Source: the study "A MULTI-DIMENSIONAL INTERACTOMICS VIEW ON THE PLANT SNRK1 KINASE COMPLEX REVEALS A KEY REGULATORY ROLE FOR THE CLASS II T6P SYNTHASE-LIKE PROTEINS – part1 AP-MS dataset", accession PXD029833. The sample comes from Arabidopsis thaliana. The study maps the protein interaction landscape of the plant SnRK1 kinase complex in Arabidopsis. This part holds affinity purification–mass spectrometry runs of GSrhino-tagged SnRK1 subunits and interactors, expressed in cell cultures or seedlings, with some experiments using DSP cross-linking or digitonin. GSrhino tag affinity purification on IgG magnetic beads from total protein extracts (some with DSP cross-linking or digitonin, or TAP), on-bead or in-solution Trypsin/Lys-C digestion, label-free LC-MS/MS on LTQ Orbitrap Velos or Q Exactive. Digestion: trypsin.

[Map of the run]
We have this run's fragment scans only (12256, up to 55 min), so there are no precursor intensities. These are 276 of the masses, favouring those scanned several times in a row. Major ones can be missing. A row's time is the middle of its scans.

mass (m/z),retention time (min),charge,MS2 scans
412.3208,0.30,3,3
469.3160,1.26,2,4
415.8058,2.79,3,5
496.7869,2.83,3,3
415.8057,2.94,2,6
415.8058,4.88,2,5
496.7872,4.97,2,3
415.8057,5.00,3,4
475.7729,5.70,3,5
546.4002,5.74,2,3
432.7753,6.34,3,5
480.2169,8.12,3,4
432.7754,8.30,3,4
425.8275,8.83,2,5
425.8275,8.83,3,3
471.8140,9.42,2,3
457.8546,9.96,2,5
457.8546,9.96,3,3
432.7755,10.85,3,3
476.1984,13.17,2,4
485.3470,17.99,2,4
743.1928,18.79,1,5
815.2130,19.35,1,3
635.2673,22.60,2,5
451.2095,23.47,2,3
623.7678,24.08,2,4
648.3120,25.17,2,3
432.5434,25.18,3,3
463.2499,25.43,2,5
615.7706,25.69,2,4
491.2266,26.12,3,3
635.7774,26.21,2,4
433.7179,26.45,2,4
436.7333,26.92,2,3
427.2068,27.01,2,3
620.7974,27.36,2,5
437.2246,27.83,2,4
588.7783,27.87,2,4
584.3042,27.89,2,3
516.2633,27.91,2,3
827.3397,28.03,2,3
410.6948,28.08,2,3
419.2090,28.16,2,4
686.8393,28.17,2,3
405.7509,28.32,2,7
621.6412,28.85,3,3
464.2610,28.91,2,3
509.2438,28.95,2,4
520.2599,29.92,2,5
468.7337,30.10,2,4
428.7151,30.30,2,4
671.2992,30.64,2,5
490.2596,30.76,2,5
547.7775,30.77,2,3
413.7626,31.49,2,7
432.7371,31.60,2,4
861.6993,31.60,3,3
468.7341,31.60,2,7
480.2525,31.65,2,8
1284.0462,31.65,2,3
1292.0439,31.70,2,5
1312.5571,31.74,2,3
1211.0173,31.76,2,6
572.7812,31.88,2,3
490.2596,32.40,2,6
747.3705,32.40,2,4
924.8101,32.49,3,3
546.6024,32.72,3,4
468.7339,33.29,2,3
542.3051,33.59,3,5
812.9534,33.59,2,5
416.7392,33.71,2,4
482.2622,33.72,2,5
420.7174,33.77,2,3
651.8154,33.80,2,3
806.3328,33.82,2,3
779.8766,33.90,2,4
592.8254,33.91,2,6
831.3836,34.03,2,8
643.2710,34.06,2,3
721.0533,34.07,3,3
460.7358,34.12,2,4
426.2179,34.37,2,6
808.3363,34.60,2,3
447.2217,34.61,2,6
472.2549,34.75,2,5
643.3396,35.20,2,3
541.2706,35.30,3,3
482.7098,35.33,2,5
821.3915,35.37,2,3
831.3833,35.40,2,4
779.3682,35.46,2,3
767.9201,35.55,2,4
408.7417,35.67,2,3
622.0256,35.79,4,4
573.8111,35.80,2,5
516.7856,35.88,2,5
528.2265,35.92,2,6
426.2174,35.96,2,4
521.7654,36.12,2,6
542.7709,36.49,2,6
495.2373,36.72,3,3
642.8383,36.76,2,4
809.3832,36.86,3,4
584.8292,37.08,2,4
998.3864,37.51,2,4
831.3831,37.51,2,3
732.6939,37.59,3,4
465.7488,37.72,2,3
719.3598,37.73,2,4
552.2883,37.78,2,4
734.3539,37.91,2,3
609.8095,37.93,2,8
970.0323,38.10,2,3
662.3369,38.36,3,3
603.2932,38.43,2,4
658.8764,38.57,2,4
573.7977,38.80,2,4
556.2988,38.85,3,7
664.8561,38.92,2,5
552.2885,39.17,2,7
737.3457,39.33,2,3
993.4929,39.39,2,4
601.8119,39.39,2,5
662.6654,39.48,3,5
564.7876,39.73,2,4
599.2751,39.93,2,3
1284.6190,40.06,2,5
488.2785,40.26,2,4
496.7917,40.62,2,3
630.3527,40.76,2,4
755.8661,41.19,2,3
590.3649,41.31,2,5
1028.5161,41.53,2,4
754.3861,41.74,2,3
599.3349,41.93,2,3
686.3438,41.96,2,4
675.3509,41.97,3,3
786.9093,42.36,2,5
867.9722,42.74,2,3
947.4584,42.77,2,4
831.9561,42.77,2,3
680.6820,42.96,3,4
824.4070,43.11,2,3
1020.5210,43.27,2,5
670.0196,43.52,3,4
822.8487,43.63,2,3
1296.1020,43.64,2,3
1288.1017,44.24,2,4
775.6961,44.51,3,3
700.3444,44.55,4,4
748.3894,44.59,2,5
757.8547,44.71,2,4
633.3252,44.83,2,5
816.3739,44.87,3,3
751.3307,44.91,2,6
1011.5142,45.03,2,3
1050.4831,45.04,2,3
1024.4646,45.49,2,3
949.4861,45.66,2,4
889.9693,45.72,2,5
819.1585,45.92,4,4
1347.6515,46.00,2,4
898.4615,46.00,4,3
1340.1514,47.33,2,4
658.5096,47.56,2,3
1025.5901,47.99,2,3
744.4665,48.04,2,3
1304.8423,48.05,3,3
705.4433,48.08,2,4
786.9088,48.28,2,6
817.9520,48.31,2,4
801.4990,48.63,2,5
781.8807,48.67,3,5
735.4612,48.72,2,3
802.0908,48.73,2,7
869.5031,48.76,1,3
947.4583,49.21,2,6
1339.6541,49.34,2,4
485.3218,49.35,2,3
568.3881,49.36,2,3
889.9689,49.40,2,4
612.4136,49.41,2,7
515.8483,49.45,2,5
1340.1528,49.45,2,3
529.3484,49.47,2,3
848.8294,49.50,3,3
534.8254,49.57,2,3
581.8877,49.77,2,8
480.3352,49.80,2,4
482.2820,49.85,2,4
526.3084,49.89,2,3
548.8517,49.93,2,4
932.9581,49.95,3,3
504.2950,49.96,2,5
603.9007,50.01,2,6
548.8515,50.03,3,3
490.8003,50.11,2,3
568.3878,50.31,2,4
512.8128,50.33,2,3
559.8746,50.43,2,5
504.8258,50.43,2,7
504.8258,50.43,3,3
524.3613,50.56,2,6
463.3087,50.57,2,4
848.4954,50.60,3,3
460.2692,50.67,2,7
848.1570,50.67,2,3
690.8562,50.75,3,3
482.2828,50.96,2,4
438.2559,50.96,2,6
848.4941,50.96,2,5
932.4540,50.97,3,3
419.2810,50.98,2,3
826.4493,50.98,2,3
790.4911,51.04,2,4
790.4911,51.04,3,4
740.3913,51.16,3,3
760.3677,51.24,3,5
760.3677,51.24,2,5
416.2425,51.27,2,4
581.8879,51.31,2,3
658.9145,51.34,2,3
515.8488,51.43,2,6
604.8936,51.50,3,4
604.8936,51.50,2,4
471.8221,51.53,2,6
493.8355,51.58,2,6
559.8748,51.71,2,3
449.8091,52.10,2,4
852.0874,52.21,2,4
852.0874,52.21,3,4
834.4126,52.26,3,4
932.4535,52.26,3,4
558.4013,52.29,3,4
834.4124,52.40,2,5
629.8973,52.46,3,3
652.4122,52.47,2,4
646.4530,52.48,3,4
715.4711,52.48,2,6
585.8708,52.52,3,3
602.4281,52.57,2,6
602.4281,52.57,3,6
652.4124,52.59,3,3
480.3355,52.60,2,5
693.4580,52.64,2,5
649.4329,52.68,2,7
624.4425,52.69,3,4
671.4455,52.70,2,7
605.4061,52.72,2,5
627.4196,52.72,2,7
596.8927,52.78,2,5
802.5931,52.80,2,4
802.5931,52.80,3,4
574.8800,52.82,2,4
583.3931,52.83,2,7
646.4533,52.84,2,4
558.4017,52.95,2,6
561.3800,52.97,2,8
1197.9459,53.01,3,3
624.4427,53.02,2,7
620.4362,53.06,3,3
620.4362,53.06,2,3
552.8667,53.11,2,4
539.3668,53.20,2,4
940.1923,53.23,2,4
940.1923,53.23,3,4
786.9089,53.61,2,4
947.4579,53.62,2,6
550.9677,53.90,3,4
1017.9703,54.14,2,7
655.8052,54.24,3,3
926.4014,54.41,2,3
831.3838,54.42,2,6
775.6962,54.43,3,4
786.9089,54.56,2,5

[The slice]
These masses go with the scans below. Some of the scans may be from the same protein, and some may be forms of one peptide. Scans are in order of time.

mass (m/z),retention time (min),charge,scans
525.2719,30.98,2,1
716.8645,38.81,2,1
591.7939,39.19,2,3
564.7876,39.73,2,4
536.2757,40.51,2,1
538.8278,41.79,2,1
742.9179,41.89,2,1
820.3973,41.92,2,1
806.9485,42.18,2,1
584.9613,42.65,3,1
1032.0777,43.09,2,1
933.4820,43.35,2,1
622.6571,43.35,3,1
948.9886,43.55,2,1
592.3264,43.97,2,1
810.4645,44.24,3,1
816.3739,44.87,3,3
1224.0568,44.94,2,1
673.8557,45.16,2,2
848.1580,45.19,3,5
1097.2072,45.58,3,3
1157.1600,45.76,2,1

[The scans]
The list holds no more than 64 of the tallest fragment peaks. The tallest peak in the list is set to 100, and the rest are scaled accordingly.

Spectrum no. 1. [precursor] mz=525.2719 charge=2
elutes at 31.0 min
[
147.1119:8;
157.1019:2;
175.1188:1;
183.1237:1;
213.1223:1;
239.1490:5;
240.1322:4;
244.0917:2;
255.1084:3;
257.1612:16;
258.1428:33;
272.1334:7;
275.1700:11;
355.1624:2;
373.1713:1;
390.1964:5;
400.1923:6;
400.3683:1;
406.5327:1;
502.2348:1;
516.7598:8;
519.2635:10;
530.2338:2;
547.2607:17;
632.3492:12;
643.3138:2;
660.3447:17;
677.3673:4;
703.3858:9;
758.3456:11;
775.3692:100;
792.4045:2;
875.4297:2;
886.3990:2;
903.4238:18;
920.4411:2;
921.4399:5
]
Ions assigned: 147.1119 -> y1, 275.1700 -> y2, 390.1964 -> y3, 272.1334 -> b2, 400.1923 -> b3, 547.2607 -> b4, 660.3447 -> b5, 775.3692 -> b6, 903.4238 -> b7, 257.1612 -> y2-H2O, 258.1428 -> y2-NH3, 373.1713 -> y3-NH3, 255.1084 -> b2-NH3, 530.2338 -> b4-NH3, 643.3138 -> b5-NH3, 758.3456 -> b6-NH3, 886.3990 -> b7-NH3, 519.2635 -> a4, 632.3492 -> a5, 875.4297 -> a7, 516.7598 -> parent-NH3²⁺, 244.0917 -> int DQ
Putative IDs:
- RDQFLDQK	0.99
From: Alpha,alpha-trehalose-phosphate synthase [UDP-forming] 5 (TPS5, O23617)

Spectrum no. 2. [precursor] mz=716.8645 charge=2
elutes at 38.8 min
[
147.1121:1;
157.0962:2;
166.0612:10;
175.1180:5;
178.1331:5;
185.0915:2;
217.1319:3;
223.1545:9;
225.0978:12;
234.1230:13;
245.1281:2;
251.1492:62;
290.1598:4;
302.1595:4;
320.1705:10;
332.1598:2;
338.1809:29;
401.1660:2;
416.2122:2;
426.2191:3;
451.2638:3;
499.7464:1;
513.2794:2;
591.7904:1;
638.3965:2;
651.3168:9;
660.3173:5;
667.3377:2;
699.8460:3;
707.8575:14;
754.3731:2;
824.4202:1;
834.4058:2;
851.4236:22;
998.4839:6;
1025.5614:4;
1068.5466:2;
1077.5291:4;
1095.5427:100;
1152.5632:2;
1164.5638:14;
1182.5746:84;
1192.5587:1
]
Ions assigned: 175.1180 -> y1, 451.2638 -> y3, 667.3377 -> y5, 754.3731 -> y6, 851.4236 -> y7, 426.2191 -> y7²⁺, 998.4839 -> y8, 499.7464 -> y8²⁺, 1182.5746 -> y10, 591.7904 -> y10²⁺, 660.3173 -> y11²⁺, 251.1492 -> b2, 338.1809 -> b3, 1095.5427 -> b10, 1164.5638 -> y10-H2O, 651.3168 -> y11-H2O²⁺, 320.1705 -> b3-H2O, 1077.5291 -> b10-H2O, 223.1545 -> a2, 707.8575 -> parent-H2O²⁺, 157.0962 -> int SP-CO, 185.0915 -> int SP, 217.1319 -> int PF-CO, 225.0978 -> int HS, 245.1281 -> int PF, 332.1598 -> int SPF, 401.1660 -> int PSSE
Putative IDs:
- LHSPFPSSEIYR	0.99
From: Alpha,alpha-trehalose-phosphate synthase [UDP-forming] 5 (TPS5, O23617) (or a close relative)

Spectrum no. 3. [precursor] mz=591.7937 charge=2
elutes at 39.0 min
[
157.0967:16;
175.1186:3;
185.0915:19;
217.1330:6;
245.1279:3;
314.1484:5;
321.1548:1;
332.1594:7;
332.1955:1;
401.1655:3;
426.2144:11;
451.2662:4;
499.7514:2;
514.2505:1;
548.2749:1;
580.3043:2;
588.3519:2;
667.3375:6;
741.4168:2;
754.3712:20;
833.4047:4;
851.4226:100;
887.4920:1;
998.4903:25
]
Compared with scan 2, the neutral mass is about 250.14 Da lighter. Recurring here: that scan's y1, y3, y5, y6, y7, y7²⁺, y8 and y8²⁺.
Ions assigned: 175.1186 -> y1, 451.2662 -> y3, 580.3043 -> y4, 667.3375 -> y5, 754.3712 -> y6, 851.4226 -> y7, 426.2144 -> y7²⁺, 998.4903 -> y8, 499.7514 -> y8²⁺, 548.2749 -> y9²⁺, 185.0915 -> b2, 332.1594 -> b3, 321.1548 -> y2-NH3, 833.4047 -> y7-H2O, 314.1484 -> b3-H2O, 157.0967 -> a2, 217.1330 -> int PF-CO, 245.1279 -> int PF, 401.1655 -> int PSSE, 514.2505 -> int PSSEI
Putative IDs:
- SPFPSSEIYR	0.99
From: Alpha,alpha-trehalose-phosphate synthase [UDP-forming] 5 (TPS5, O23617) (or a close relative)

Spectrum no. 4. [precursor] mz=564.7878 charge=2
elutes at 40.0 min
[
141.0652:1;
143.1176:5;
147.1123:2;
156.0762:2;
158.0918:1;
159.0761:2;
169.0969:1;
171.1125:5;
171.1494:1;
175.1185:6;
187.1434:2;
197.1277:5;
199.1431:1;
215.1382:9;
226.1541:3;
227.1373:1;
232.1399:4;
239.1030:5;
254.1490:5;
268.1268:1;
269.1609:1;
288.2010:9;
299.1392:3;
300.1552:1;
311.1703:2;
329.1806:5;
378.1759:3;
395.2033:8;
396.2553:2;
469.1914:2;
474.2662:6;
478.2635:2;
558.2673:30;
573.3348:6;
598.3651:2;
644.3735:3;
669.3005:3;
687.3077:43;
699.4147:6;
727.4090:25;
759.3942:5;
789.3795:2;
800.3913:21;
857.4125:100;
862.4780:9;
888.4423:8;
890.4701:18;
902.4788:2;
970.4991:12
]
Ions assigned: 175.1185 -> y1, 232.1399 -> y2, 395.2033 -> y3, 558.2673 -> y4, 687.3077 -> y5, 800.3913 -> y6, 857.4125 -> y7, 970.4991 -> y8, 159.0761 -> b2, 329.1806 -> b4, 158.0918 -> y1-NH3, 378.1759 -> y3-NH3, 669.3005 -> y5-H2O, 141.0652 -> b2-H2O, 254.1490 -> b3-H2O, 311.1703 -> b4-H2O, 143.1176 -> int IG-CO, 171.1125 -> int IG, 187.1434 -> int TI-CO, 197.1277 -> int TI-H2O, 215.1382 -> int TI, 300.1552 -> int GLE
Putative IDs:
- GTIGLEYYGR	0.99
From: Alpha,alpha-trehalose-phosphate synthase [UDP-forming] 5 (TPS5, O23617)

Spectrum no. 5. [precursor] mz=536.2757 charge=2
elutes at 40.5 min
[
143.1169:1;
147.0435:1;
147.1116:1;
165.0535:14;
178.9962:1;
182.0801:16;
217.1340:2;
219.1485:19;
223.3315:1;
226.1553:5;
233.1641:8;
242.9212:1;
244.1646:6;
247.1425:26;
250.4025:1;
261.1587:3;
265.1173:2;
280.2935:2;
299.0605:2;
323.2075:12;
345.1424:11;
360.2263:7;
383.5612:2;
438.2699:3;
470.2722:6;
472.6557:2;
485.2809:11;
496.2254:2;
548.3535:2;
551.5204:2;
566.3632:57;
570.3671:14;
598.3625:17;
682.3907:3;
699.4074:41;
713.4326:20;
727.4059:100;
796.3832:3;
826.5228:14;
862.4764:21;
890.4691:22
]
Ions assigned: 182.0801 -> y1, 345.1424 -> y2, 485.2809 -> b5, 598.3625 -> b6, 727.4059 -> b7, 890.4691 -> b8, 570.3671 -> a6, 699.4074 -> a7, 862.4764 -> a8
Putative IDs:
- RGTIGLEYY	0.98
From: Alpha,alpha-trehalose-phosphate synthase [UDP-forming] 5 (TPS5, O23617)

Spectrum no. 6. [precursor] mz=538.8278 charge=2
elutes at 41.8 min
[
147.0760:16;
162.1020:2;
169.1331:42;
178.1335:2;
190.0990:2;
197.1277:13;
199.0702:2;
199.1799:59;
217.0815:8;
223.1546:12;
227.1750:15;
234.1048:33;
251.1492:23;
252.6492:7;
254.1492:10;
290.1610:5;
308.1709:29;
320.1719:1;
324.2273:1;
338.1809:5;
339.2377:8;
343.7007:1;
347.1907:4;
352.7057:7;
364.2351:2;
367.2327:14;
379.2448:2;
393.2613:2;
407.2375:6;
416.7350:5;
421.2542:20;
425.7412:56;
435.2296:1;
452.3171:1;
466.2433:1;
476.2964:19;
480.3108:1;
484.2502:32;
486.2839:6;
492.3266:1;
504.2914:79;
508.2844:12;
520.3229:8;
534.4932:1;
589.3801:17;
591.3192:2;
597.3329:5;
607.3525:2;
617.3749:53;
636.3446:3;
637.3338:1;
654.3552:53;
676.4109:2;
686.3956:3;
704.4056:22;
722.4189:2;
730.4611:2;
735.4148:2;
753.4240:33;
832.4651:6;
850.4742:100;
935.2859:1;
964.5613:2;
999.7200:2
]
Ions assigned: 147.0760 -> y1, 234.1048 -> y2, 347.1907 -> y3, 484.2502 -> y4, 597.3329 -> y5, 654.3552 -> y6, 753.4240 -> y7, 850.4742 -> y8, 425.7412 -> y8²⁺, 227.1750 -> b2, 324.2273 -> b3, 730.4611 -> b7, 217.0815 -> y2-NH3, 466.2433 -> y4-H2O, 636.3446 -> y6-H2O, 637.3338 -> y6-NH3, 735.4148 -> y7-H2O, 832.4651 -> y8-H2O, 416.7350 -> y8-H2O²⁺, 199.1799 -> a2, 169.1331 -> int PV-CO, 197.1277 -> int PV, 223.1546 -> int IH-CO, 251.1492 -> int IH, 254.1492 -> int PVG, 308.1709 -> int GIH, 320.1719 -> int HIS-H2O, 338.1809 -> int HIS, 364.2351 -> int IHI, 367.2327 -> int LPVG, 407.2375 -> int VGIH, 421.2542 -> int GIHI, 504.2914 -> int PVGIH, 617.3749 -> int PVGIHI
Putative IDs:
- ILPVGIHISQ	0.99
From: Alpha,alpha-trehalose-phosphate synthase [UDP-forming] 5 (TPS5, O23617)

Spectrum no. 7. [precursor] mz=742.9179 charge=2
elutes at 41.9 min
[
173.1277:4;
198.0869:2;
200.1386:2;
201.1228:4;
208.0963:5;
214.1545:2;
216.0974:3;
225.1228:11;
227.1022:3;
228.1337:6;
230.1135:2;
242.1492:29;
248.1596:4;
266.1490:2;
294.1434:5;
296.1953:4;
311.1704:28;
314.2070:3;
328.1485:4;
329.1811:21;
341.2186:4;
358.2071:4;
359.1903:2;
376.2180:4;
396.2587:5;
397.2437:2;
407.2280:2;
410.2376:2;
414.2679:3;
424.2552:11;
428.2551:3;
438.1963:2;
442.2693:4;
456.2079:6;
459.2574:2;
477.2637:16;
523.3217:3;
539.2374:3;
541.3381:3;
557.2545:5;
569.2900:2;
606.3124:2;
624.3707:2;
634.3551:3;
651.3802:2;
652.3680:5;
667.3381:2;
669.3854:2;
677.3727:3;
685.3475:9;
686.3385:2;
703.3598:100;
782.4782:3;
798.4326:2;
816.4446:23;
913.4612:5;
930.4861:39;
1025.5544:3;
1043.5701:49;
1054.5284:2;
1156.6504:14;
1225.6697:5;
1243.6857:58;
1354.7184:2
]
Ions assigned: 248.1596 -> y2, 376.2180 -> y3, 477.2637 -> y4, 606.3124 -> y5, 703.3598 -> y6, 816.4446 -> y7, 930.4861 -> y8, 1043.5701 -> y9, 1156.6504 -> y10, 1243.6857 -> y11, 242.1492 -> b2, 329.1811 -> b3, 442.2693 -> b4, 669.3854 -> b6, 782.4782 -> b7, 358.2071 -> y3-H2O, 359.1903 -> y3-NH3, 459.2574 -> y4-H2O, 685.3475 -> y6-H2O, 686.3385 -> y6-NH3, 798.4326 -> y7-H2O, 913.4612 -> y8-NH3, 1025.5544 -> y9-H2O, 1225.6697 -> y11-H2O, 1354.7184 -> y12-NH3, 677.3727 -> y12-H2O²⁺, 225.1228 -> b2-NH3, 311.1704 -> b3-H2O, 424.2552 -> b4-H2O, 651.3802 -> b6-H2O, 652.3680 -> b6-NH3, 214.1545 -> a2, 414.2679 -> a4, 173.1277 -> int SI-CO, 198.0869 -> int QS-H2O, 200.1386 -> int LN-CO, 201.1228 -> int SI, 216.0974 -> int QS, 227.1022 -> int PE, 228.1337 -> int LN, 230.1135 -> int TQ, 296.1953 -> int SIL-H2O, 314.2070 -> int SIL, 328.1485 -> int PET, 341.2186 -> int ILN, 456.2079 -> int PETQ, 557.2545 -> int PETQT
Putative IDs:
- LQSILNLPETQTK	0.99
From: Alpha,alpha-trehalose-phosphate synthase [UDP-forming] 5 (TPS5, O23617)

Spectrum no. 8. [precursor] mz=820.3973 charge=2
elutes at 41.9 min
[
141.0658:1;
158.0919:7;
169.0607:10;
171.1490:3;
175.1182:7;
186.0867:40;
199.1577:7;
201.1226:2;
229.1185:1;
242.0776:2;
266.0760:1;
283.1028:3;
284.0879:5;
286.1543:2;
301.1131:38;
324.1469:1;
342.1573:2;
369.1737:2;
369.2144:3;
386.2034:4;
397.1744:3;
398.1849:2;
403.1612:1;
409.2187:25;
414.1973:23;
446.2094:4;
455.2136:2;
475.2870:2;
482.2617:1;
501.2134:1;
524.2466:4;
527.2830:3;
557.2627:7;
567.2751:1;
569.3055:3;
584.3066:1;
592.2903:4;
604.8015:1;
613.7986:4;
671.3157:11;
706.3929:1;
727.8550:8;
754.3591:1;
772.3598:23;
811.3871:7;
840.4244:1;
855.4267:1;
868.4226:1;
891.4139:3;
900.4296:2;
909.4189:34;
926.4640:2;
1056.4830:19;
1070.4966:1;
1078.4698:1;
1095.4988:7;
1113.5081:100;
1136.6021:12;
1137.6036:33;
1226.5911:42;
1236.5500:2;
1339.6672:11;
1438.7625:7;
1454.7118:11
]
Ions assigned: 175.1182 -> y1, 409.2187 -> y3, 524.2466 -> y4, 671.3157 -> y5, 772.3598 -> y6, 909.4189 -> y7, 455.2136 -> y7²⁺, 1056.4830 -> y8, 1113.5081 -> y9, 557.2627 -> y9²⁺, 1226.5911 -> y10, 613.7986 -> y10²⁺, 1339.6672 -> y11, 1454.7118 -> y12, 727.8550 -> y12²⁺, 186.0867 -> b2, 301.1131 -> b3, 414.1973 -> b4, 527.2830 -> b5, 584.3066 -> b6, 868.4226 -> b8, 891.4139 -> y7-H2O, 446.2094 -> y7-H2O²⁺, 1095.4988 -> y9-H2O, 604.8015 -> y10-H2O²⁺, 169.0607 -> b2-NH3, 283.1028 -> b3-H2O, 284.0879 -> b3-NH3, 397.1744 -> b4-NH3, 567.2751 -> b6-NH3, 158.0919 -> a2, 386.2034 -> a4, 811.3871 -> parent-H2O²⁺, 201.1226 -> int DL-CO, 229.1185 -> int DL, 342.1573 -> int GFH
Putative IDs:
- NADLIGFHTFDYAR	0.99
From: Alpha,alpha-trehalose-phosphate synthase [UDP-forming] 5 (TPS5, O23617)

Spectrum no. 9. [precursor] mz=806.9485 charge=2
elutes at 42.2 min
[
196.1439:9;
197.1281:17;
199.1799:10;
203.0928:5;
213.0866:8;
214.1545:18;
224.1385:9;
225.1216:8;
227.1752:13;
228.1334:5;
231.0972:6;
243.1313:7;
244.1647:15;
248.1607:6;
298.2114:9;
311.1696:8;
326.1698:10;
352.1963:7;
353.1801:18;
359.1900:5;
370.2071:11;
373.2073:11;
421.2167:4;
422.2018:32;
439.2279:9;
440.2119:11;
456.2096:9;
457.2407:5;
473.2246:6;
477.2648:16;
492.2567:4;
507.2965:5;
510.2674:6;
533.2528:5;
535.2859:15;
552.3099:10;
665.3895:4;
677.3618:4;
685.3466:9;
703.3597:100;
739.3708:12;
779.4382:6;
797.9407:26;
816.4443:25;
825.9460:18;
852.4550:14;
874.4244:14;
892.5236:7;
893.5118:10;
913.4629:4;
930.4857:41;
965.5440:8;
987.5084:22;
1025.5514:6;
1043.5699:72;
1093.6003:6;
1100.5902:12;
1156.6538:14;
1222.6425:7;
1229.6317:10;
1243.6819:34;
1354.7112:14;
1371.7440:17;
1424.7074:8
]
Compared with scan 7, this peptide measures about 128.06 Da heavier. Shared peaks include scan 7's y2, y4, y6, y7, y8, y9, y10 and y11. Shifted by that mass: scan 7's b2 to 370.2071 (b3 here), b3 to 457.2407 (b4 here).
Ions assigned: 248.1607 -> y2, 477.2648 -> y4, 703.3597 -> y6, 816.4443 -> y7, 930.4857 -> y8, 1043.5699 -> y9, 1156.6538 -> y10, 1243.6819 -> y11, 1371.7440 -> y12, 370.2071 -> b3, 457.2407 -> b4, 359.1900 -> y3-NH3, 685.3466 -> y6-H2O, 913.4629 -> y8-NH3, 1025.5514 -> y9-H2O, 1354.7112 -> y12-NH3, 224.1385 -> b2-H2O, 225.1216 -> b2-NH3, 352.1963 -> b3-H2O, 353.1801 -> b3-NH3, 439.2279 -> b4-H2O, 440.2119 -> b4-NH3, 552.3099 -> b5-H2O, 665.3895 -> b6-H2O, 779.4382 -> b7-H2O, 892.5236 -> b8-H2O, 893.5118 -> b8-NH3, 214.1545 -> a2, 797.9407 -> parent-H2O²⁺, 199.1799 -> int IL-CO, 213.0866 -> int ET-H2O, 227.1752 -> int IL, 228.1334 -> int LN, 231.0972 -> int ET, 456.2096 -> int PETQ
Putative IDs:
- QLQSILNLPETQTK	0.99
From: Alpha,alpha-trehalose-phosphate synthase [UDP-forming] 5 (TPS5, O23617)

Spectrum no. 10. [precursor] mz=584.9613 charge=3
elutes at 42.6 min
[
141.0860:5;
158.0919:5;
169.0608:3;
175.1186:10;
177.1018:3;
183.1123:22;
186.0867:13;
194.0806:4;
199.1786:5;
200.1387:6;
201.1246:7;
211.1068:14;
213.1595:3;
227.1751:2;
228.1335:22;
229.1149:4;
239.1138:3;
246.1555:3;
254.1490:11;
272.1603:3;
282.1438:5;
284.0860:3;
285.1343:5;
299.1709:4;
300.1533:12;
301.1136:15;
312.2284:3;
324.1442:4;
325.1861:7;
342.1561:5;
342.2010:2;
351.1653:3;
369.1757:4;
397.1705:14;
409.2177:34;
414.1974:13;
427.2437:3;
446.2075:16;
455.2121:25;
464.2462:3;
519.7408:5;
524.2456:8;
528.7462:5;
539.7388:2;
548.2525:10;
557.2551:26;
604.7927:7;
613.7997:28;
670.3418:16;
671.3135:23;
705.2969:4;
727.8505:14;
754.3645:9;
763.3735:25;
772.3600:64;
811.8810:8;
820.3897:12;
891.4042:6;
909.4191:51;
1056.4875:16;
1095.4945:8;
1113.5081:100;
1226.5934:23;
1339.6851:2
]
Compared with scan 8, the neutral mass is about 113.08 Da heavier. Recurring here: scan 8's y7²⁺, y8, y9, y9²⁺, y10, y10²⁺, y11 and y12²⁺. Shifted by that mass: scan 8's b2 to 299.1709 (b3 here), b3 to 414.1974 (b4 here).
Ions assigned: 175.1186 -> y1, 246.1555 -> y2, 409.2177 -> y3, 524.2456 -> y4, 671.3135 -> y5, 772.3600 -> y6, 909.4191 -> y7, 455.2121 -> y7²⁺, 1056.4875 -> y8, 528.7462 -> y8²⁺, 1113.5081 -> y9, 557.2551 -> y9²⁺, 1226.5934 -> y10, 613.7997 -> y10²⁺, 1339.6851 -> y11, 670.3418 -> y11²⁺, 727.8505 -> y12²⁺, 763.3735 -> y13²⁺, 820.3897 -> y14²⁺, 228.1335 -> b2, 299.1709 -> b3, 414.1974 -> b4, 754.3645 -> b13²⁺, 158.0919 -> y1-NH3, 891.4042 -> y7-H2O, 446.2075 -> y7-H2O²⁺, 519.7408 -> y8-H2O²⁺, 1095.4945 -> y9-H2O, 548.2525 -> y9-H2O²⁺, 604.7927 -> y10-H2O²⁺, 811.8810 -> y14-NH3²⁺, 211.1068 -> b2-NH3, 282.1438 -> b3-NH3, 397.1705 -> b4-NH3, 200.1387 -> a2, 186.0867 -> int NA, 199.1786 -> int LI-CO, 227.1751 -> int LI, 239.1138 -> int HT, 285.1343 -> int FH, 300.1533 -> int ADL, 301.1136 -> int NAD, 342.1561 -> int GFH, 342.2010 -> int DLI
Putative IDs:
- LNADLIGFHTFDYAR	0.99
From: Alpha,alpha-trehalose-phosphate synthase [UDP-forming] 5 (TPS5, O23617)

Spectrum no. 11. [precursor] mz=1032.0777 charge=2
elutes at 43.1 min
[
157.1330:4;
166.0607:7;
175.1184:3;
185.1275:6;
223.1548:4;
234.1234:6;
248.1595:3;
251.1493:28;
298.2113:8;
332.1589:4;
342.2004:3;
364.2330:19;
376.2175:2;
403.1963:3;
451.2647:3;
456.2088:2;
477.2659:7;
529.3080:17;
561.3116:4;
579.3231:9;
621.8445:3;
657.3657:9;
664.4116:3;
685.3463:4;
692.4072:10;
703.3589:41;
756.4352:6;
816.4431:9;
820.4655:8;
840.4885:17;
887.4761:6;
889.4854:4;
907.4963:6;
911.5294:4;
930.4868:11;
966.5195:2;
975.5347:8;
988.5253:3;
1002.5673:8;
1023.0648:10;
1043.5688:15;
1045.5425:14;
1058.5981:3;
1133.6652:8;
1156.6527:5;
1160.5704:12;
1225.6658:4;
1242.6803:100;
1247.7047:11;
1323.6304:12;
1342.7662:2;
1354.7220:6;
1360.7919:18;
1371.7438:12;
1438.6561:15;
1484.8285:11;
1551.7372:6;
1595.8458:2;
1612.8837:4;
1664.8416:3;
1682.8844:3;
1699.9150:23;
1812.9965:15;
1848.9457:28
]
Compared with scan 9, the neutral mass is about 450.26 Da heavier. Shared peaks include scan 9's y2, y4, y6, y7, y8, y9, y10 and y12. Moved by the same mass: that scan's b3 to 820.4655 (b7 here), b4 to 907.4963 (b8 here).
Ions assigned: 248.1595 -> y2, 376.2175 -> y3, 477.2659 -> y4, 703.3589 -> y6, 816.4431 -> y7, 930.4868 -> y8, 1043.5688 -> y9, 1156.6527 -> y10, 1371.7438 -> y12, 1484.8285 -> y13, 1612.8837 -> y14, 1699.9150 -> y15, 1812.9965 -> y16, 975.5347 -> y17²⁺, 251.1493 -> b2, 364.2330 -> b3, 451.2647 -> b4, 579.3231 -> b5, 692.4072 -> b6, 820.4655 -> b7, 907.4963 -> b8, 1133.6652 -> b10, 1247.7047 -> b11, 1360.7919 -> b12, 685.3463 -> y6-H2O, 1225.6658 -> y11-H2O, 1354.7220 -> y12-NH3, 1595.8458 -> y14-NH3, 1682.8844 -> y15-NH3, 966.5195 -> y17-H2O²⁺, 561.3116 -> b5-H2O, 889.4854 -> b8-H2O, 1002.5673 -> b9-H2O, 223.1548 -> a2, 664.4116 -> a6, 1023.0648 -> parent-H2O²⁺, 456.2088 -> int PETQ
Putative IDs:
- IHISQLQSILNLPETQTK	0.99
From: Alpha,alpha-trehalose-phosphate synthase [UDP-forming] 5 (TPS5, O23617)

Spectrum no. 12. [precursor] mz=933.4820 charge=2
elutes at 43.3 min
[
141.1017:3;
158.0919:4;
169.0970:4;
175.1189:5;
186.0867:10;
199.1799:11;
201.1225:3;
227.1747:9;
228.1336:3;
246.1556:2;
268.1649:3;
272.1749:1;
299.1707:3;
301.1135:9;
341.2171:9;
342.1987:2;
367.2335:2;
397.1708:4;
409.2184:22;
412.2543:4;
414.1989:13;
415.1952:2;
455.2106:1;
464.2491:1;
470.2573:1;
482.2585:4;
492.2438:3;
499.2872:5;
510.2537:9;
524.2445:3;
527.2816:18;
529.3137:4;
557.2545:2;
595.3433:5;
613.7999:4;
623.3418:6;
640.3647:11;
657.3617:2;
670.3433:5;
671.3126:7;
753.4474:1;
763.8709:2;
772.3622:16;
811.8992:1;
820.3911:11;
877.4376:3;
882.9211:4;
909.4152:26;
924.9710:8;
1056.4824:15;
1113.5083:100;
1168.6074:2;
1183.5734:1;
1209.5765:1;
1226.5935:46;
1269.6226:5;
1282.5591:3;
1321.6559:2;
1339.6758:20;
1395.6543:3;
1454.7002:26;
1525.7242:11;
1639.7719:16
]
Against scan 10, the neutral mass is about 113.09 Da heavier. Recurring here: that scan's y8, y9, y9²⁺, y10, y10²⁺, y11, y11²⁺ and y14²⁺. Moved by the same mass: scan 10's b2 to 341.2171 (b3 here), b3 to 412.2543 (b4 here), b4 to 527.2816 (b5 here).
Ions assigned: 175.1189 -> y1, 246.1556 -> y2, 409.2184 -> y3, 524.2445 -> y4, 671.3126 -> y5, 772.3622 -> y6, 909.4152 -> y7, 1056.4824 -> y8, 1113.5083 -> y9, 557.2545 -> y9²⁺, 1226.5935 -> y10, 613.7999 -> y10²⁺, 1339.6758 -> y11, 670.3433 -> y11²⁺, 1454.7002 -> y12, 1639.7719 -> y14, 820.3911 -> y14²⁺, 227.1747 -> b2, 341.2171 -> b3, 412.2543 -> b4, 527.2816 -> b5, 640.3647 -> b6, 753.4474 -> b7, 158.0919 -> y1-NH3, 1321.6559 -> y11-H2O, 510.2537 -> b5-NH3, 623.3418 -> b6-NH3, 199.1799 -> a2, 499.2872 -> a5, 924.9710 -> parent-NH3²⁺, 186.0867 -> int NA, 228.1336 -> int LN, 299.1707 -> int LNA, 301.1135 -> int NAD, 342.1987 -> int DLI, 414.1989 -> int LNAD
Putative IDs:
- LLNADLIGFHTFDYAR	0.99
From: Alpha,alpha-trehalose-phosphate synthase [UDP-forming] 5 (TPS5, O23617)

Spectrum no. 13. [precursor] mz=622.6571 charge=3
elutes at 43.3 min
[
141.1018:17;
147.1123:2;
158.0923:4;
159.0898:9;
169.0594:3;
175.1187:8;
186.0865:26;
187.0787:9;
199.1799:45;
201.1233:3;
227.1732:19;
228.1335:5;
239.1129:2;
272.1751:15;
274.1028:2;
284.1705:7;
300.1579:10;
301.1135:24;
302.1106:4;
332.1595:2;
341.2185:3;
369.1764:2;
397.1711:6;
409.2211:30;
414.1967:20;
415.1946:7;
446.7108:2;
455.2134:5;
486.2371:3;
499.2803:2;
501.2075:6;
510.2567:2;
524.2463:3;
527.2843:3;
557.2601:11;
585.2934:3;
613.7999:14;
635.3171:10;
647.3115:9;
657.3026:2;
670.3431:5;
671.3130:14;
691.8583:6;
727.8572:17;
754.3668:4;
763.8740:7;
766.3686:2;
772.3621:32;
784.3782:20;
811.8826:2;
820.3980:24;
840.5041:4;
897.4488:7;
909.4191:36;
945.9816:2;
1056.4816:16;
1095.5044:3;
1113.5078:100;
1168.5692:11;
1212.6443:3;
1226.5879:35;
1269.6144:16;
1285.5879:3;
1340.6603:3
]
Same neutral mass as scan 12, at another charge and at about the same time. The peaks in common include scan 12's y7, y8, y9, y9²⁺, y10, y10²⁺, y11²⁺ and y14²⁺.
Ions assigned: 175.1187 -> y1, 409.2211 -> y3, 524.2463 -> y4, 671.3130 -> y5, 772.3621 -> y6, 909.4191 -> y7, 455.2134 -> y7²⁺, 1056.4816 -> y8, 1113.5078 -> y9, 557.2601 -> y9²⁺, 1226.5879 -> y10, 613.7999 -> y10²⁺, 670.3431 -> y11²⁺, 727.8572 -> y12²⁺, 820.3980 -> y14²⁺, 227.1732 -> b2, 341.2185 -> b3, 527.2843 -> b5, 158.0923 -> y1-NH3, 1095.5044 -> y9-H2O, 811.8826 -> y14-NH3²⁺, 510.2567 -> b5-NH3, 199.1799 -> a2, 186.0865 -> int NA, 228.1335 -> int LN, 239.1129 -> int HT, 301.1135 -> int NAD, 414.1967 -> int LNAD, 501.2075 -> int HTFD
Putative IDs:
- LLNADLIGFHTFDYAR	0.99
From: Alpha,alpha-trehalose-phosphate synthase [UDP-forming] 5 (TPS5, O23617)

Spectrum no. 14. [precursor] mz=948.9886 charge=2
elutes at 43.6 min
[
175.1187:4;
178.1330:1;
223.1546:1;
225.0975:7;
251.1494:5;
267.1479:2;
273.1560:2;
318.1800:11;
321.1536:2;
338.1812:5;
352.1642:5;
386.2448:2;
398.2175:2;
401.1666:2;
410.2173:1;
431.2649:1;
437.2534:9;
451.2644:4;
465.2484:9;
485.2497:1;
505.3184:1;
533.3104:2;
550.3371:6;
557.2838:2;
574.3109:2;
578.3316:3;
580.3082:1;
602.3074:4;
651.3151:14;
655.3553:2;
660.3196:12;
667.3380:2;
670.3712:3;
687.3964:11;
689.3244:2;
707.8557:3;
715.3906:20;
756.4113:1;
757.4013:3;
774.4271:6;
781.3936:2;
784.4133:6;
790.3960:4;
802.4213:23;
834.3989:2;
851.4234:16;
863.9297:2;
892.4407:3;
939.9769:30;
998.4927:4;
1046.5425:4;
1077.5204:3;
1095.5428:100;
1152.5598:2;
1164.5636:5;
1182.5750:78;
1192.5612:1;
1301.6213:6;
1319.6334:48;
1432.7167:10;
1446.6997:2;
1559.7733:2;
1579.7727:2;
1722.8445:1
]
Against scan 2, the neutral mass is about 464.25 Da heavier. The peaks in common include that scan's y1, y3, y5, y7, y8, y10 and y11²⁺. Shifted by that mass: that scan's b2 to 715.3906 (b6 here), b3 to 802.4213 (b7 here), b10 to 1559.7733 (b14 here).
Ions assigned: 175.1187 -> y1, 338.1812 -> y2, 451.2644 -> y3, 580.3082 -> y4, 667.3380 -> y5, 851.4234 -> y7, 998.4927 -> y8, 1095.5428 -> y9, 1182.5750 -> y10, 1319.6334 -> y11, 660.3196 -> y11²⁺, 1432.7167 -> y12, 1579.7727 -> y13, 790.3960 -> y13²⁺, 863.9297 -> y14²⁺, 892.4407 -> y15²⁺, 318.1800 -> b3, 465.2484 -> b4, 578.3316 -> b5, 715.3906 -> b6, 802.4213 -> b7, 1046.5425 -> b9, 1446.6997 -> b13, 1559.7733 -> b14, 1722.8445 -> b15, 321.1536 -> y2-NH3, 834.3989 -> y7-NH3, 1164.5636 -> y10-H2O, 1301.6213 -> y11-H2O, 651.3151 -> y11-H2O²⁺, 707.8557 -> y12-H2O²⁺, 781.3936 -> y13-H2O²⁺, 784.4133 -> b7-H2O, 437.2534 -> a4, 550.3371 -> a5, 687.3964 -> a6, 774.4271 -> a7, 939.9769 -> parent-H2O²⁺, 223.1546 -> int LH-CO, 225.0975 -> int HS, 251.1494 -> int LH, 352.1642 -> int GFF, 398.2175 -> int FLH, 401.1666 -> int PSSE, 485.2497 -> int FLHS
Putative IDs:
- LGFFLHSPFPSSEIYR	0.99
From: Alpha,alpha-trehalose-phosphate synthase [UDP-forming] 5 (TPS5, O23617) (or a close relative)

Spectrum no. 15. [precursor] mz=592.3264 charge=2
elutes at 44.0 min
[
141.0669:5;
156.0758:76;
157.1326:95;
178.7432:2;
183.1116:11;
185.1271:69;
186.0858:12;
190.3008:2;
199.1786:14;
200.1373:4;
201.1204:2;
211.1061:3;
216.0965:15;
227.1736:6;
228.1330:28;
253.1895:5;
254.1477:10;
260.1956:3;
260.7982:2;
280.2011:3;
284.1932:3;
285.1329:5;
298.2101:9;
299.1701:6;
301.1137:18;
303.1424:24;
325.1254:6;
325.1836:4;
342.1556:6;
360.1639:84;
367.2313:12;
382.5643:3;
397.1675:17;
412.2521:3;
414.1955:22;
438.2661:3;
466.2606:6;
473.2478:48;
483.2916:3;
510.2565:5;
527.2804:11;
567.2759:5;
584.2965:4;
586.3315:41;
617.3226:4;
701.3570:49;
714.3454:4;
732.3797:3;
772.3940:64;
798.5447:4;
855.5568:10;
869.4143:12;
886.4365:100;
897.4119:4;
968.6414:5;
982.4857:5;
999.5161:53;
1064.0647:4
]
Ions assigned: 156.0758 -> y1, 303.1424 -> y2, 360.1639 -> y3, 473.2478 -> y4, 586.3315 -> y5, 701.3570 -> y6, 772.3940 -> y7, 886.4365 -> y8, 999.5161 -> y9, 185.1271 -> b2, 298.2101 -> b3, 412.2521 -> b4, 483.2916 -> b5, 285.1329 -> y2-H2O, 342.1556 -> y3-H2O, 869.4143 -> y8-NH3, 982.4857 -> y9-NH3, 280.2011 -> b3-H2O, 466.2606 -> b5-NH3, 157.1326 -> a2, 186.0858 -> int NA, 199.1786 -> int LL-CO, 200.1373 -> int LN-CO, 227.1736 -> int LL, 228.1330 -> int LN, 284.1932 -> int LIG, 299.1701 -> int LNA, 301.1137 -> int NAD, 414.1955 -> int LNAD
Putative IDs:
- ALLNADLIGFH	0.99
From: Alpha,alpha-trehalose-phosphate synthase [UDP-forming] 5 (TPS5, O23617)

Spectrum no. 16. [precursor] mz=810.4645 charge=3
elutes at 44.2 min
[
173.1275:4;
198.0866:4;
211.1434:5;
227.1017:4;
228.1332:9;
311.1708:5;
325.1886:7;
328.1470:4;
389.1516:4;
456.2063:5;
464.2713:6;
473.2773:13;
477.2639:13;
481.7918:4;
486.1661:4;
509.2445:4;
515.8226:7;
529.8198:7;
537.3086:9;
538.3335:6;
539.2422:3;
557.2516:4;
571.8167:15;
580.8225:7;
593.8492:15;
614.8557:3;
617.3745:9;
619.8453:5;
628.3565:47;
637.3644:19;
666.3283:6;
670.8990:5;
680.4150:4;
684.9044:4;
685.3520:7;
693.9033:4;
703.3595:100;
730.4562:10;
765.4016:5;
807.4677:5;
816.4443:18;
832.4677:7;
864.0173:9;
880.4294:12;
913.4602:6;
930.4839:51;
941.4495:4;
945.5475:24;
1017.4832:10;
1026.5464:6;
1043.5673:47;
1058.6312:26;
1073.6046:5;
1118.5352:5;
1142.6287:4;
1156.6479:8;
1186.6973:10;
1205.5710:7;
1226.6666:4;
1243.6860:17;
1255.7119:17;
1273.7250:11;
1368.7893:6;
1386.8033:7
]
Against scan 11, the neutral mass is about 366.23 Da heavier. The peaks in common include that scan's y4, y6, y7, y8, y9 and y10. Shifted by that mass: scan 11's b2 to 617.3745 (b6 here), b3 to 730.4562 (b7 here), b5 to 945.5475 (b9 here), b6 to 1058.6312 (b10 here), b7 to 1186.6973 (b11 here).
Ions assigned: 477.2639 -> y4, 703.3595 -> y6, 816.4443 -> y7, 930.4839 -> y8, 1043.5673 -> y9, 1156.6479 -> y10, 1243.6860 -> y11, 211.1434 -> b2, 617.3745 -> b6, 730.4562 -> b7, 945.5475 -> b9, 473.2773 -> b9²⁺, 1058.6312 -> b10, 529.8198 -> b10²⁺, 1186.6973 -> b11, 593.8492 -> b11²⁺, 1273.7250 -> b12, 637.3644 -> b12²⁺, 1386.8033 -> b13, 693.9033 -> b13²⁺, 807.4677 -> b15²⁺, 864.0173 -> b16²⁺, 685.3520 -> y6-H2O, 913.4602 -> y8-NH3, 1026.5464 -> y9-NH3, 1226.6666 -> y11-NH3, 464.2713 -> b9-H2O²⁺, 1255.7119 -> b12-H2O, 628.3565 -> b12-H2O²⁺, 1368.7893 -> b13-H2O, 684.9044 -> b13-H2O²⁺, 227.1017 -> int PE, 228.1332 -> int LN, 325.1886 -> int NLP, 328.1470 -> int PET, 456.2063 -> int PETQ, 557.2516 -> int PETQT
Putative IDs:
- LPVGIHISQLQSILNLPETQTK	0.99
From: Alpha,alpha-trehalose-phosphate synthase [UDP-forming] 5 (TPS5, O23617)

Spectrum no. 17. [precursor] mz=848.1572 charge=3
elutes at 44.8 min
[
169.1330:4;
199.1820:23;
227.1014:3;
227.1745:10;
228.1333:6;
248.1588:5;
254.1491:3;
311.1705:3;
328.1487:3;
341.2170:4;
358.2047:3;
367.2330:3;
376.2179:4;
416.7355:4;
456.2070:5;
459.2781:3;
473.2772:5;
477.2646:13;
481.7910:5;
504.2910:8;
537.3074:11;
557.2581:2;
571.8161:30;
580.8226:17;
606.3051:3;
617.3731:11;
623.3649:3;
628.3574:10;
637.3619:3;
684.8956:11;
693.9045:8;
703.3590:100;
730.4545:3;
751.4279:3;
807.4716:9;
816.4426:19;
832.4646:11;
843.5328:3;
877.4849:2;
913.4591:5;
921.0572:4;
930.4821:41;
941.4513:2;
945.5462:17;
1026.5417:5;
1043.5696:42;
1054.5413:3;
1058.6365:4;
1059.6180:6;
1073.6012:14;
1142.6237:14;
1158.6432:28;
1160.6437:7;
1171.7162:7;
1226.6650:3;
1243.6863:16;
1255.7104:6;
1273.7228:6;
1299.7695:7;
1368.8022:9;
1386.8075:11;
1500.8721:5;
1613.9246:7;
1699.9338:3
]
Against scan 16, the neutral mass is about 113.08 Da heavier. The peaks in common include that scan's y4, y6, y7, y8, y9 and y11. Shifted by that mass: that scan's b6 to 730.4545 (b7 here), b7 to 843.5328 (b8 here), b9 to 1058.6365 (b10 here), b10 to 1171.7162 (b11 here), b11 to 1299.7695 (b12 here).
Ions assigned: 248.1588 -> y2, 376.2179 -> y3, 477.2646 -> y4, 606.3051 -> y5, 703.3590 -> y6, 816.4426 -> y7, 930.4821 -> y8, 1043.5696 -> y9, 1243.6863 -> y11, 1699.9338 -> y15, 1158.6432 -> y21²⁺, 227.1745 -> b2, 730.4545 -> b7, 843.5328 -> b8, 1058.6365 -> b10, 1171.7162 -> b11, 1299.7695 -> b12, 1386.8075 -> b13, 693.9045 -> b13²⁺, 358.2047 -> y3-H2O, 913.4591 -> y8-NH3, 1026.5417 -> y9-NH3, 1226.6650 -> y11-NH3, 1368.8022 -> b13-H2O, 684.8956 -> b13-H2O²⁺, 199.1820 -> a2, 227.1014 -> int PE, 228.1333 -> int LN, 254.1491 -> int PVG, 328.1487 -> int PET, 341.2170 -> int ILN, 367.2330 -> int LPVG, 456.2070 -> int PETQ, 504.2910 -> int PVGIH, 557.2581 -> int PETQT, 617.3731 -> int PVGIHI
Putative IDs:
- ILPVGIHISQLQSILNLPETQTK	0.99
From: Alpha,alpha-trehalose-phosphate synthase [UDP-forming] 5 (TPS5, O23617)

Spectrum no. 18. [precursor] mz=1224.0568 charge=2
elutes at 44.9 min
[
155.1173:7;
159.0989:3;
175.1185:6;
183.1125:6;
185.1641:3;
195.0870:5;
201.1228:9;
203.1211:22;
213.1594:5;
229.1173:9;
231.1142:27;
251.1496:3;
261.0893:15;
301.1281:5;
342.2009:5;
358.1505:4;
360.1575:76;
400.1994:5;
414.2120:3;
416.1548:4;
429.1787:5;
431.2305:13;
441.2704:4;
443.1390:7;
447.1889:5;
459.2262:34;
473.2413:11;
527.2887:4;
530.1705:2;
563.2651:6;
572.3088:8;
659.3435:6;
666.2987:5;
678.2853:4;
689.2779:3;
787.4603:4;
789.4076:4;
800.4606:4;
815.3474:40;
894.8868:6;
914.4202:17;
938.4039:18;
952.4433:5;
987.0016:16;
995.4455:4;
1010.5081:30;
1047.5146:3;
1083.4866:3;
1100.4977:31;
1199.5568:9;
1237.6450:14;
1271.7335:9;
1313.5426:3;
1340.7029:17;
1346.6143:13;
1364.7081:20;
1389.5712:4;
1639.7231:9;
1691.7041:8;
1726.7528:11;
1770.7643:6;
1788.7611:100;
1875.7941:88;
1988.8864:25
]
Ions assigned: 400.1994 -> y3, 563.2651 -> y4, 678.2853 -> y5, 815.3474 -> y6, 914.4202 -> y7, 1100.4977 -> y8, 1199.5568 -> y9, 1346.6143 -> y10, 1691.7041 -> y13, 1788.7611 -> y14, 894.8868 -> y14²⁺, 1875.7941 -> y15, 938.4039 -> y15²⁺, 1988.8864 -> y16, 231.1142 -> b2, 360.1575 -> b3, 459.2262 -> b4, 572.3088 -> b5, 659.3435 -> b6, 1770.7643 -> y14-H2O, 203.1211 -> a2, 431.2305 -> a4, 183.1125 -> int IS-H2O, 185.1641 -> int VI-CO, 201.1228 -> int IS, 213.1594 -> int VI, 229.1173 -> int EV, 251.1496 -> int HL, 261.0893 -> int ME, 301.1281 -> int YH, 342.2009 -> int EVI, 414.2120 -> int YHL, 416.1548 -> int HDY, 443.1390 -> int PDDD, 473.2413 -> int MEVI, 689.2779 -> int PDDDFV
Putative IDs:
- VMEVISPDDDFVWVHDYHLM	0.99
From: Alpha,alpha-trehalose-phosphate synthase [UDP-forming] 5 (TPS5, O23617)

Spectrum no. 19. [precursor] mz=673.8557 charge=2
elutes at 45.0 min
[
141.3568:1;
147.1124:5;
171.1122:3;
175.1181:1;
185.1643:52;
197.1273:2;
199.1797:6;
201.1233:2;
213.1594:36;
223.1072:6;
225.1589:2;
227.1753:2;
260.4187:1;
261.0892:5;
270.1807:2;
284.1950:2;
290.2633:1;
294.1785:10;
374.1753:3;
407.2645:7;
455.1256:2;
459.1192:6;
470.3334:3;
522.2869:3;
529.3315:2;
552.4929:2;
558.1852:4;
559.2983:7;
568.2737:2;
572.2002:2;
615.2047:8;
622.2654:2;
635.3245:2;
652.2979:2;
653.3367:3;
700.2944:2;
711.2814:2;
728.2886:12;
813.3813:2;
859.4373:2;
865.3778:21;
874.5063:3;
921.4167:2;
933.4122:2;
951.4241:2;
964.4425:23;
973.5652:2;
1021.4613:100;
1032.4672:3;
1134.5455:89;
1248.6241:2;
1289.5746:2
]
Ions assigned: 147.1124 -> y1, 294.1785 -> y2, 407.2645 -> y3, 522.2869 -> y4, 653.3367 -> y5, 865.3778 -> y7, 964.4425 -> y8, 1021.4613 -> y9, 1134.5455 -> y10, 213.1594 -> b2, 635.3245 -> y5-H2O, 185.1643 -> a2, 171.1122 -> int LG, 199.1797 -> int LL-CO, 227.1753 -> int LL, 270.1807 -> int LGV, 284.1950 -> int LLG, 459.1192 -> int D(-18.01)DMD
Putative IDs:
- VLLGVD(-18.01)DMDIFK	0.30
- VILGVD(-18.01)DMDIFK	0.30
- VLLGVDD(-18.01)MDIFK	0.30
From: Alpha,alpha-trehalose-phosphate synthase [UDP-forming] 5 (TPS5, O23617)

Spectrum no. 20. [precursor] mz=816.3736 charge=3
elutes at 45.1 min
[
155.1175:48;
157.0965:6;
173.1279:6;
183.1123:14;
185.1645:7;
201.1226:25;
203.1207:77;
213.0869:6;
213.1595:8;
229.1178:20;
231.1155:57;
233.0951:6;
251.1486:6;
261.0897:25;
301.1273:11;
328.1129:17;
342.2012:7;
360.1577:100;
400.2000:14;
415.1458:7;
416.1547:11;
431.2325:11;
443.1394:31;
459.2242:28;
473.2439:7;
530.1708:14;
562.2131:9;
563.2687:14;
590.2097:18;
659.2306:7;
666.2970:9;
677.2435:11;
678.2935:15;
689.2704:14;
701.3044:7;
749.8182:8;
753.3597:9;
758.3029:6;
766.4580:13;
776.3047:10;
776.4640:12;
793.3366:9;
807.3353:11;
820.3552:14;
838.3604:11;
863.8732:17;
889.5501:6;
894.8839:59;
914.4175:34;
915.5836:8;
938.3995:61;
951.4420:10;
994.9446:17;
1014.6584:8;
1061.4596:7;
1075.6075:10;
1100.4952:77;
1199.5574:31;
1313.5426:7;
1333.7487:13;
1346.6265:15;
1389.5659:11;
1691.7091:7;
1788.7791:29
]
The same neutral mass as scan 18, at another charge and at about the same time. Recurring here: scan 18's y7, y8, y9, y10, y13, y14, y14²⁺ and y15²⁺.
Ions assigned: 400.2000 -> y3, 563.2687 -> y4, 678.2935 -> y5, 914.4175 -> y7, 1100.4952 -> y8, 1199.5574 -> y9, 1346.6265 -> y10, 1691.7091 -> y13, 1788.7791 -> y14, 894.8839 -> y14²⁺, 938.3995 -> y15²⁺, 994.9446 -> y16²⁺, 231.1155 -> b2, 360.1577 -> b3, 459.2242 -> b4, 203.1207 -> a2, 431.2325 -> a4, 173.1279 -> int IS-CO, 183.1123 -> int IS-H2O, 185.1645 -> int VI-CO, 201.1226 -> int IS, 213.0869 -> int PD, 213.1595 -> int VI, 229.1178 -> int EV, 233.0951 -> int ME-CO, 251.1486 -> int HL, 261.0897 -> int ME, 301.1273 -> int YH, 328.1129 -> int PDD, 342.2012 -> int EVI, 415.1458 -> int SPDD, 416.1547 -> int HDY, 443.1394 -> int PDDD, 473.2439 -> int MEVI, 590.2097 -> int PDDDF
Putative IDs:
- VMEVISPDDDFVWVHDYHLM	0.99
From: Alpha,alpha-trehalose-phosphate synthase [UDP-forming] 5 (TPS5, O23617)

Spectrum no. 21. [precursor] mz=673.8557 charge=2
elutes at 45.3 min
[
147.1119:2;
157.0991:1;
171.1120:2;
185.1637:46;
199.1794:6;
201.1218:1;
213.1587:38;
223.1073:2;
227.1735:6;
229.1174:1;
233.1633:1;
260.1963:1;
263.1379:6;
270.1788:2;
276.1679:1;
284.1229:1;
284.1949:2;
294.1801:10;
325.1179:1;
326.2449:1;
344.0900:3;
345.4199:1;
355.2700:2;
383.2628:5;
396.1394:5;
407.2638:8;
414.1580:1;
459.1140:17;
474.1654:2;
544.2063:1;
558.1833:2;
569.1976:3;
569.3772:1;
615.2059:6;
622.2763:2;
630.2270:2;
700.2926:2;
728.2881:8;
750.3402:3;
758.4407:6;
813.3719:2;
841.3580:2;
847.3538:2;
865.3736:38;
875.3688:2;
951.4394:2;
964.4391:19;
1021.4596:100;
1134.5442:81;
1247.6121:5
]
Ions assigned: 147.1119 -> y1, 294.1801 -> y2, 407.2638 -> y3, 750.3402 -> y6, 865.3736 -> y7, 964.4391 -> y8, 1021.4596 -> y9, 1134.5442 -> y10, 213.1587 -> b2, 326.2449 -> b3, 383.2628 -> b4, 276.1679 -> y2-H2O, 847.3538 -> y7-H2O, 185.1637 -> a2, 355.2700 -> a4, 171.1120 -> int LG, 199.1794 -> int LL-CO, 201.1218 -> int DI-CO, 227.1735 -> int LL, 229.1174 -> int DI, 270.1788 -> int LGV, 284.1949 -> int LLG, 344.0900 -> int DD(-18.01)M, 459.1140 -> int DD(-18.01)MD
Putative IDs:
- VLLGVDD(-18.01)MDIFK	0.25
- VILGVDD(-18.01)MDIFK	0.25
- VLLGVDDMD(-18.01)IFK	0.25
- VLLGVD(-18.01)DMDIFK	0.05
From: Alpha,alpha-trehalose-phosphate synthase [UDP-forming] 5 (TPS5, O23617)

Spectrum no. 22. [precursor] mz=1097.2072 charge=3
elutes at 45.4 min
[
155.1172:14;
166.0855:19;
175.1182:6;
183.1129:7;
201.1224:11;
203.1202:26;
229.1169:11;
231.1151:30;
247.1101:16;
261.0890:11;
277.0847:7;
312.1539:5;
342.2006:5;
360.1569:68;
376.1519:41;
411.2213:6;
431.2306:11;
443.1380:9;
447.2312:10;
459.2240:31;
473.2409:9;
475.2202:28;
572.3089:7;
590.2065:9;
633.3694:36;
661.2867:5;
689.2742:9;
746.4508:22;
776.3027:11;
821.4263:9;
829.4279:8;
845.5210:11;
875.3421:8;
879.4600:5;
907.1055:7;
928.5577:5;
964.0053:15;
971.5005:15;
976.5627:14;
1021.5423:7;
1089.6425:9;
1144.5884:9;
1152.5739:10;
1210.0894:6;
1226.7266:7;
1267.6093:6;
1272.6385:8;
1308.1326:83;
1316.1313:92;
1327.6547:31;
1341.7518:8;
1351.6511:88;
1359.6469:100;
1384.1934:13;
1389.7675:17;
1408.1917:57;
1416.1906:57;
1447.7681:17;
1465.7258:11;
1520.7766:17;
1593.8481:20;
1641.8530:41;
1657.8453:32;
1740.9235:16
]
Compared with scan 18, the neutral mass is about 842.50 Da heavier. The peaks in common include that scan's b2, b3, b4 and b5. Shifted by that mass, divided by the ion's charge: that scan's y14²⁺ to 1316.1313 (y21²⁺ here), y15²⁺ to 1359.6469 (y22²⁺ here).
Ions assigned: 175.1182 -> y1, 633.3694 -> y5, 746.4508 -> y6, 845.5210 -> y7, 976.5627 -> y8, 1089.6425 -> y9, 1389.7675 -> y11, 1641.8530 -> y13, 821.4263 -> y13²⁺, 1740.9235 -> y14, 1021.5423 -> y16²⁺, 1152.5739 -> y18²⁺, 1210.0894 -> y19²⁺, 1267.6093 -> y20²⁺, 1316.1313 -> y21²⁺, 1359.6469 -> y22²⁺, 1416.1906 -> y23²⁺, 1465.7258 -> y24²⁺, 231.1151 -> b2, 360.1569 -> b3, 459.2240 -> b4, 572.3089 -> b5, 203.1202 -> a2, 431.2306 -> a4, 183.1129 -> int IS-H2O, 201.1224 -> int IS, 229.1169 -> int EV, 261.0890 -> int ME, 342.2006 -> int EVI, 443.1380 -> int PDDD, 473.2409 -> int MEVI, 590.2065 -> int PDDDF, 689.2742 -> int PDDDFV
Putative IDs:
- VMEVISPDDDFVW(+15.99)VHDYHLMVLPTFLR	0.85
- VM(+15.99)EVISPDDDFVWVHDYHLMVLPTFLR	0.10
Localization is not certain.
From: Alpha,alpha-trehalose-phosphate synthase [UDP-forming] 5 (TPS5, O23617)

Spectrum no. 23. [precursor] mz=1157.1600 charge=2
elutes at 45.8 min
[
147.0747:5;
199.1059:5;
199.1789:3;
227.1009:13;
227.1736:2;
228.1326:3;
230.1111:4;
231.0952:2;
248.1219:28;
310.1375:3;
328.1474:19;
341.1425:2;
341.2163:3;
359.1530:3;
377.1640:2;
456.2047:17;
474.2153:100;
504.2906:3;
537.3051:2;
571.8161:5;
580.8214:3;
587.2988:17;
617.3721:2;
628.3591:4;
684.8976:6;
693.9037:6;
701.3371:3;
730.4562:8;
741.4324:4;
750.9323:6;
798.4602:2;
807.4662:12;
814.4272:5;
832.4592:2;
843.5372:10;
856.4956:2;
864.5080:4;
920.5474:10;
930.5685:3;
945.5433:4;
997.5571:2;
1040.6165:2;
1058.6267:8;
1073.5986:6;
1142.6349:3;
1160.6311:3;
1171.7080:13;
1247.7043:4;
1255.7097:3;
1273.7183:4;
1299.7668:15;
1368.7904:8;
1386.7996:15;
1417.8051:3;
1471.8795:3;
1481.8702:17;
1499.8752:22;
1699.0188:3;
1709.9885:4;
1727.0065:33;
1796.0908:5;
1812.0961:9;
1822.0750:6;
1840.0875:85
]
Relative to scan 17, the neutral mass is about 229.14 Da lighter. Recurring here: scan 17's b2, b7, b8, b10, b11, b12, b13 and b13²⁺. Shifted by that mass: scan 17's y3 to 147.0747 (y1 here), y4 to 248.1219 (y2 here), y5 to 377.1640 (y3 here), y6 to 474.2153 (y4 here), y7 to 587.2988 (y5 here).
Ions assigned: 147.0747 -> y1, 248.1219 -> y2, 377.1640 -> y3, 474.2153 -> y4, 587.2988 -> y5, 701.3371 -> y6, 814.4272 -> y7, 227.1736 -> b2, 730.4562 -> b7, 843.5372 -> b8, 930.5685 -> b9, 1058.6267 -> b10, 1171.7080 -> b11, 1299.7668 -> b12, 1386.7996 -> b13, 693.9037 -> b13²⁺, 1499.8752 -> b14, 1727.0065 -> b16, 1840.0875 -> b17, 920.5474 -> b17²⁺, 230.1111 -> y2-H2O, 231.0952 -> y2-NH3, 359.1530 -> y3-H2O, 456.2047 -> y4-H2O, 1040.6165 -> b10-H2O, 1368.7904 -> b13-H2O, 684.8976 -> b13-H2O²⁺, 1481.8702 -> b14-H2O, 741.4324 -> b14-H2O²⁺, 1709.9885 -> b16-NH3, 1822.0750 -> b17-H2O, 199.1789 -> a2, 1471.8795 -> a14, 1699.0188 -> a16, 1812.0961 -> a17, 199.1059 -> int PE-CO, 227.1009 -> int PE, 228.1326 -> int LN, 310.1375 -> int PET-H2O, 328.1474 -> int PET, 341.2163 -> int ILN, 504.2906 -> int PVGIH, 617.3721 -> int PVGIHI
Putative IDs:
- ILPVGIHISQLQSILNLPETQ	0.98
From: Alpha,alpha-trehalose-phosphate synthase [UDP-forming] 5 (TPS5, O23617)

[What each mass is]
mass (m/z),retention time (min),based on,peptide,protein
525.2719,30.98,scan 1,RDQFLDQK,TPS5
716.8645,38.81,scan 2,LHSPFPSSEIYR,TPS5 (or a close relative)
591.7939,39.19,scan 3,SPFPSSEIYR,TPS5 (or a close relative)
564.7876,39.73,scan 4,GTIGLEYYGR,TPS5
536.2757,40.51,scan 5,RGTIGLEYY,TPS5
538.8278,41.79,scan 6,ILPVGIHISQ,TPS5
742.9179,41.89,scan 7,LQSILNLPETQTK,TPS5
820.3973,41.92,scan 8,NADLIGFHTFDYAR,TPS5
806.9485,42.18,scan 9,QLQSILNLPETQTK,TPS5
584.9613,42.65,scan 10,LNADLIGFHTFDYAR,TPS5
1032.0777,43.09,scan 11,IHISQLQSILNLPETQTK,TPS5
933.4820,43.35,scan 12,LLNADLIGFHTFDYAR,TPS5
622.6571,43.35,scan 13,LLNADLIGFHTFDYAR,TPS5
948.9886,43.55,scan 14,LGFFLHSPFPSSEIYR,TPS5 (or a close relative)
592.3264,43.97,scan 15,ALLNADLIGFH,TPS5
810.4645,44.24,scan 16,LPVGIHISQLQSILNLPETQTK,TPS5
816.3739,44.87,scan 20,VMEVISPDDDFVWVHDYHLM,TPS5
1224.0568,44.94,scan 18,VMEVISPDDDFVWVHDYHLM,TPS5
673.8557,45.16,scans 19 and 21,VLLGVD(-18.01)DMDIFK (site uncertain),TPS5
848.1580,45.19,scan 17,ILPVGIHISQLQSILNLPETQTK,TPS5
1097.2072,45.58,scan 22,VMEVISPDDDFVW(+15.99)VHDYHLMVLPTFLR (site uncertain),TPS5
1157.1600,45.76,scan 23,ILPVGIHISQLQSILNLPETQ,TPS5

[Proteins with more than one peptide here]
- Scans 1, 2, 3, 4, 5, 6, 7, 8, 9, 10, 11, 12, 13, 14, 15, 16, 17, 18, 19, 20, 21, 22 and 23: 20 peptides of Alpha,alpha-trehalose-phosphate synthase [UDP-forming] 5 (TPS5, O23617). These scans cover residues 191-217, 225-240, 251-267, 285-295, 301-323 and 328-347 of its 862 residues. 3 of the peptides could also come from a close relative.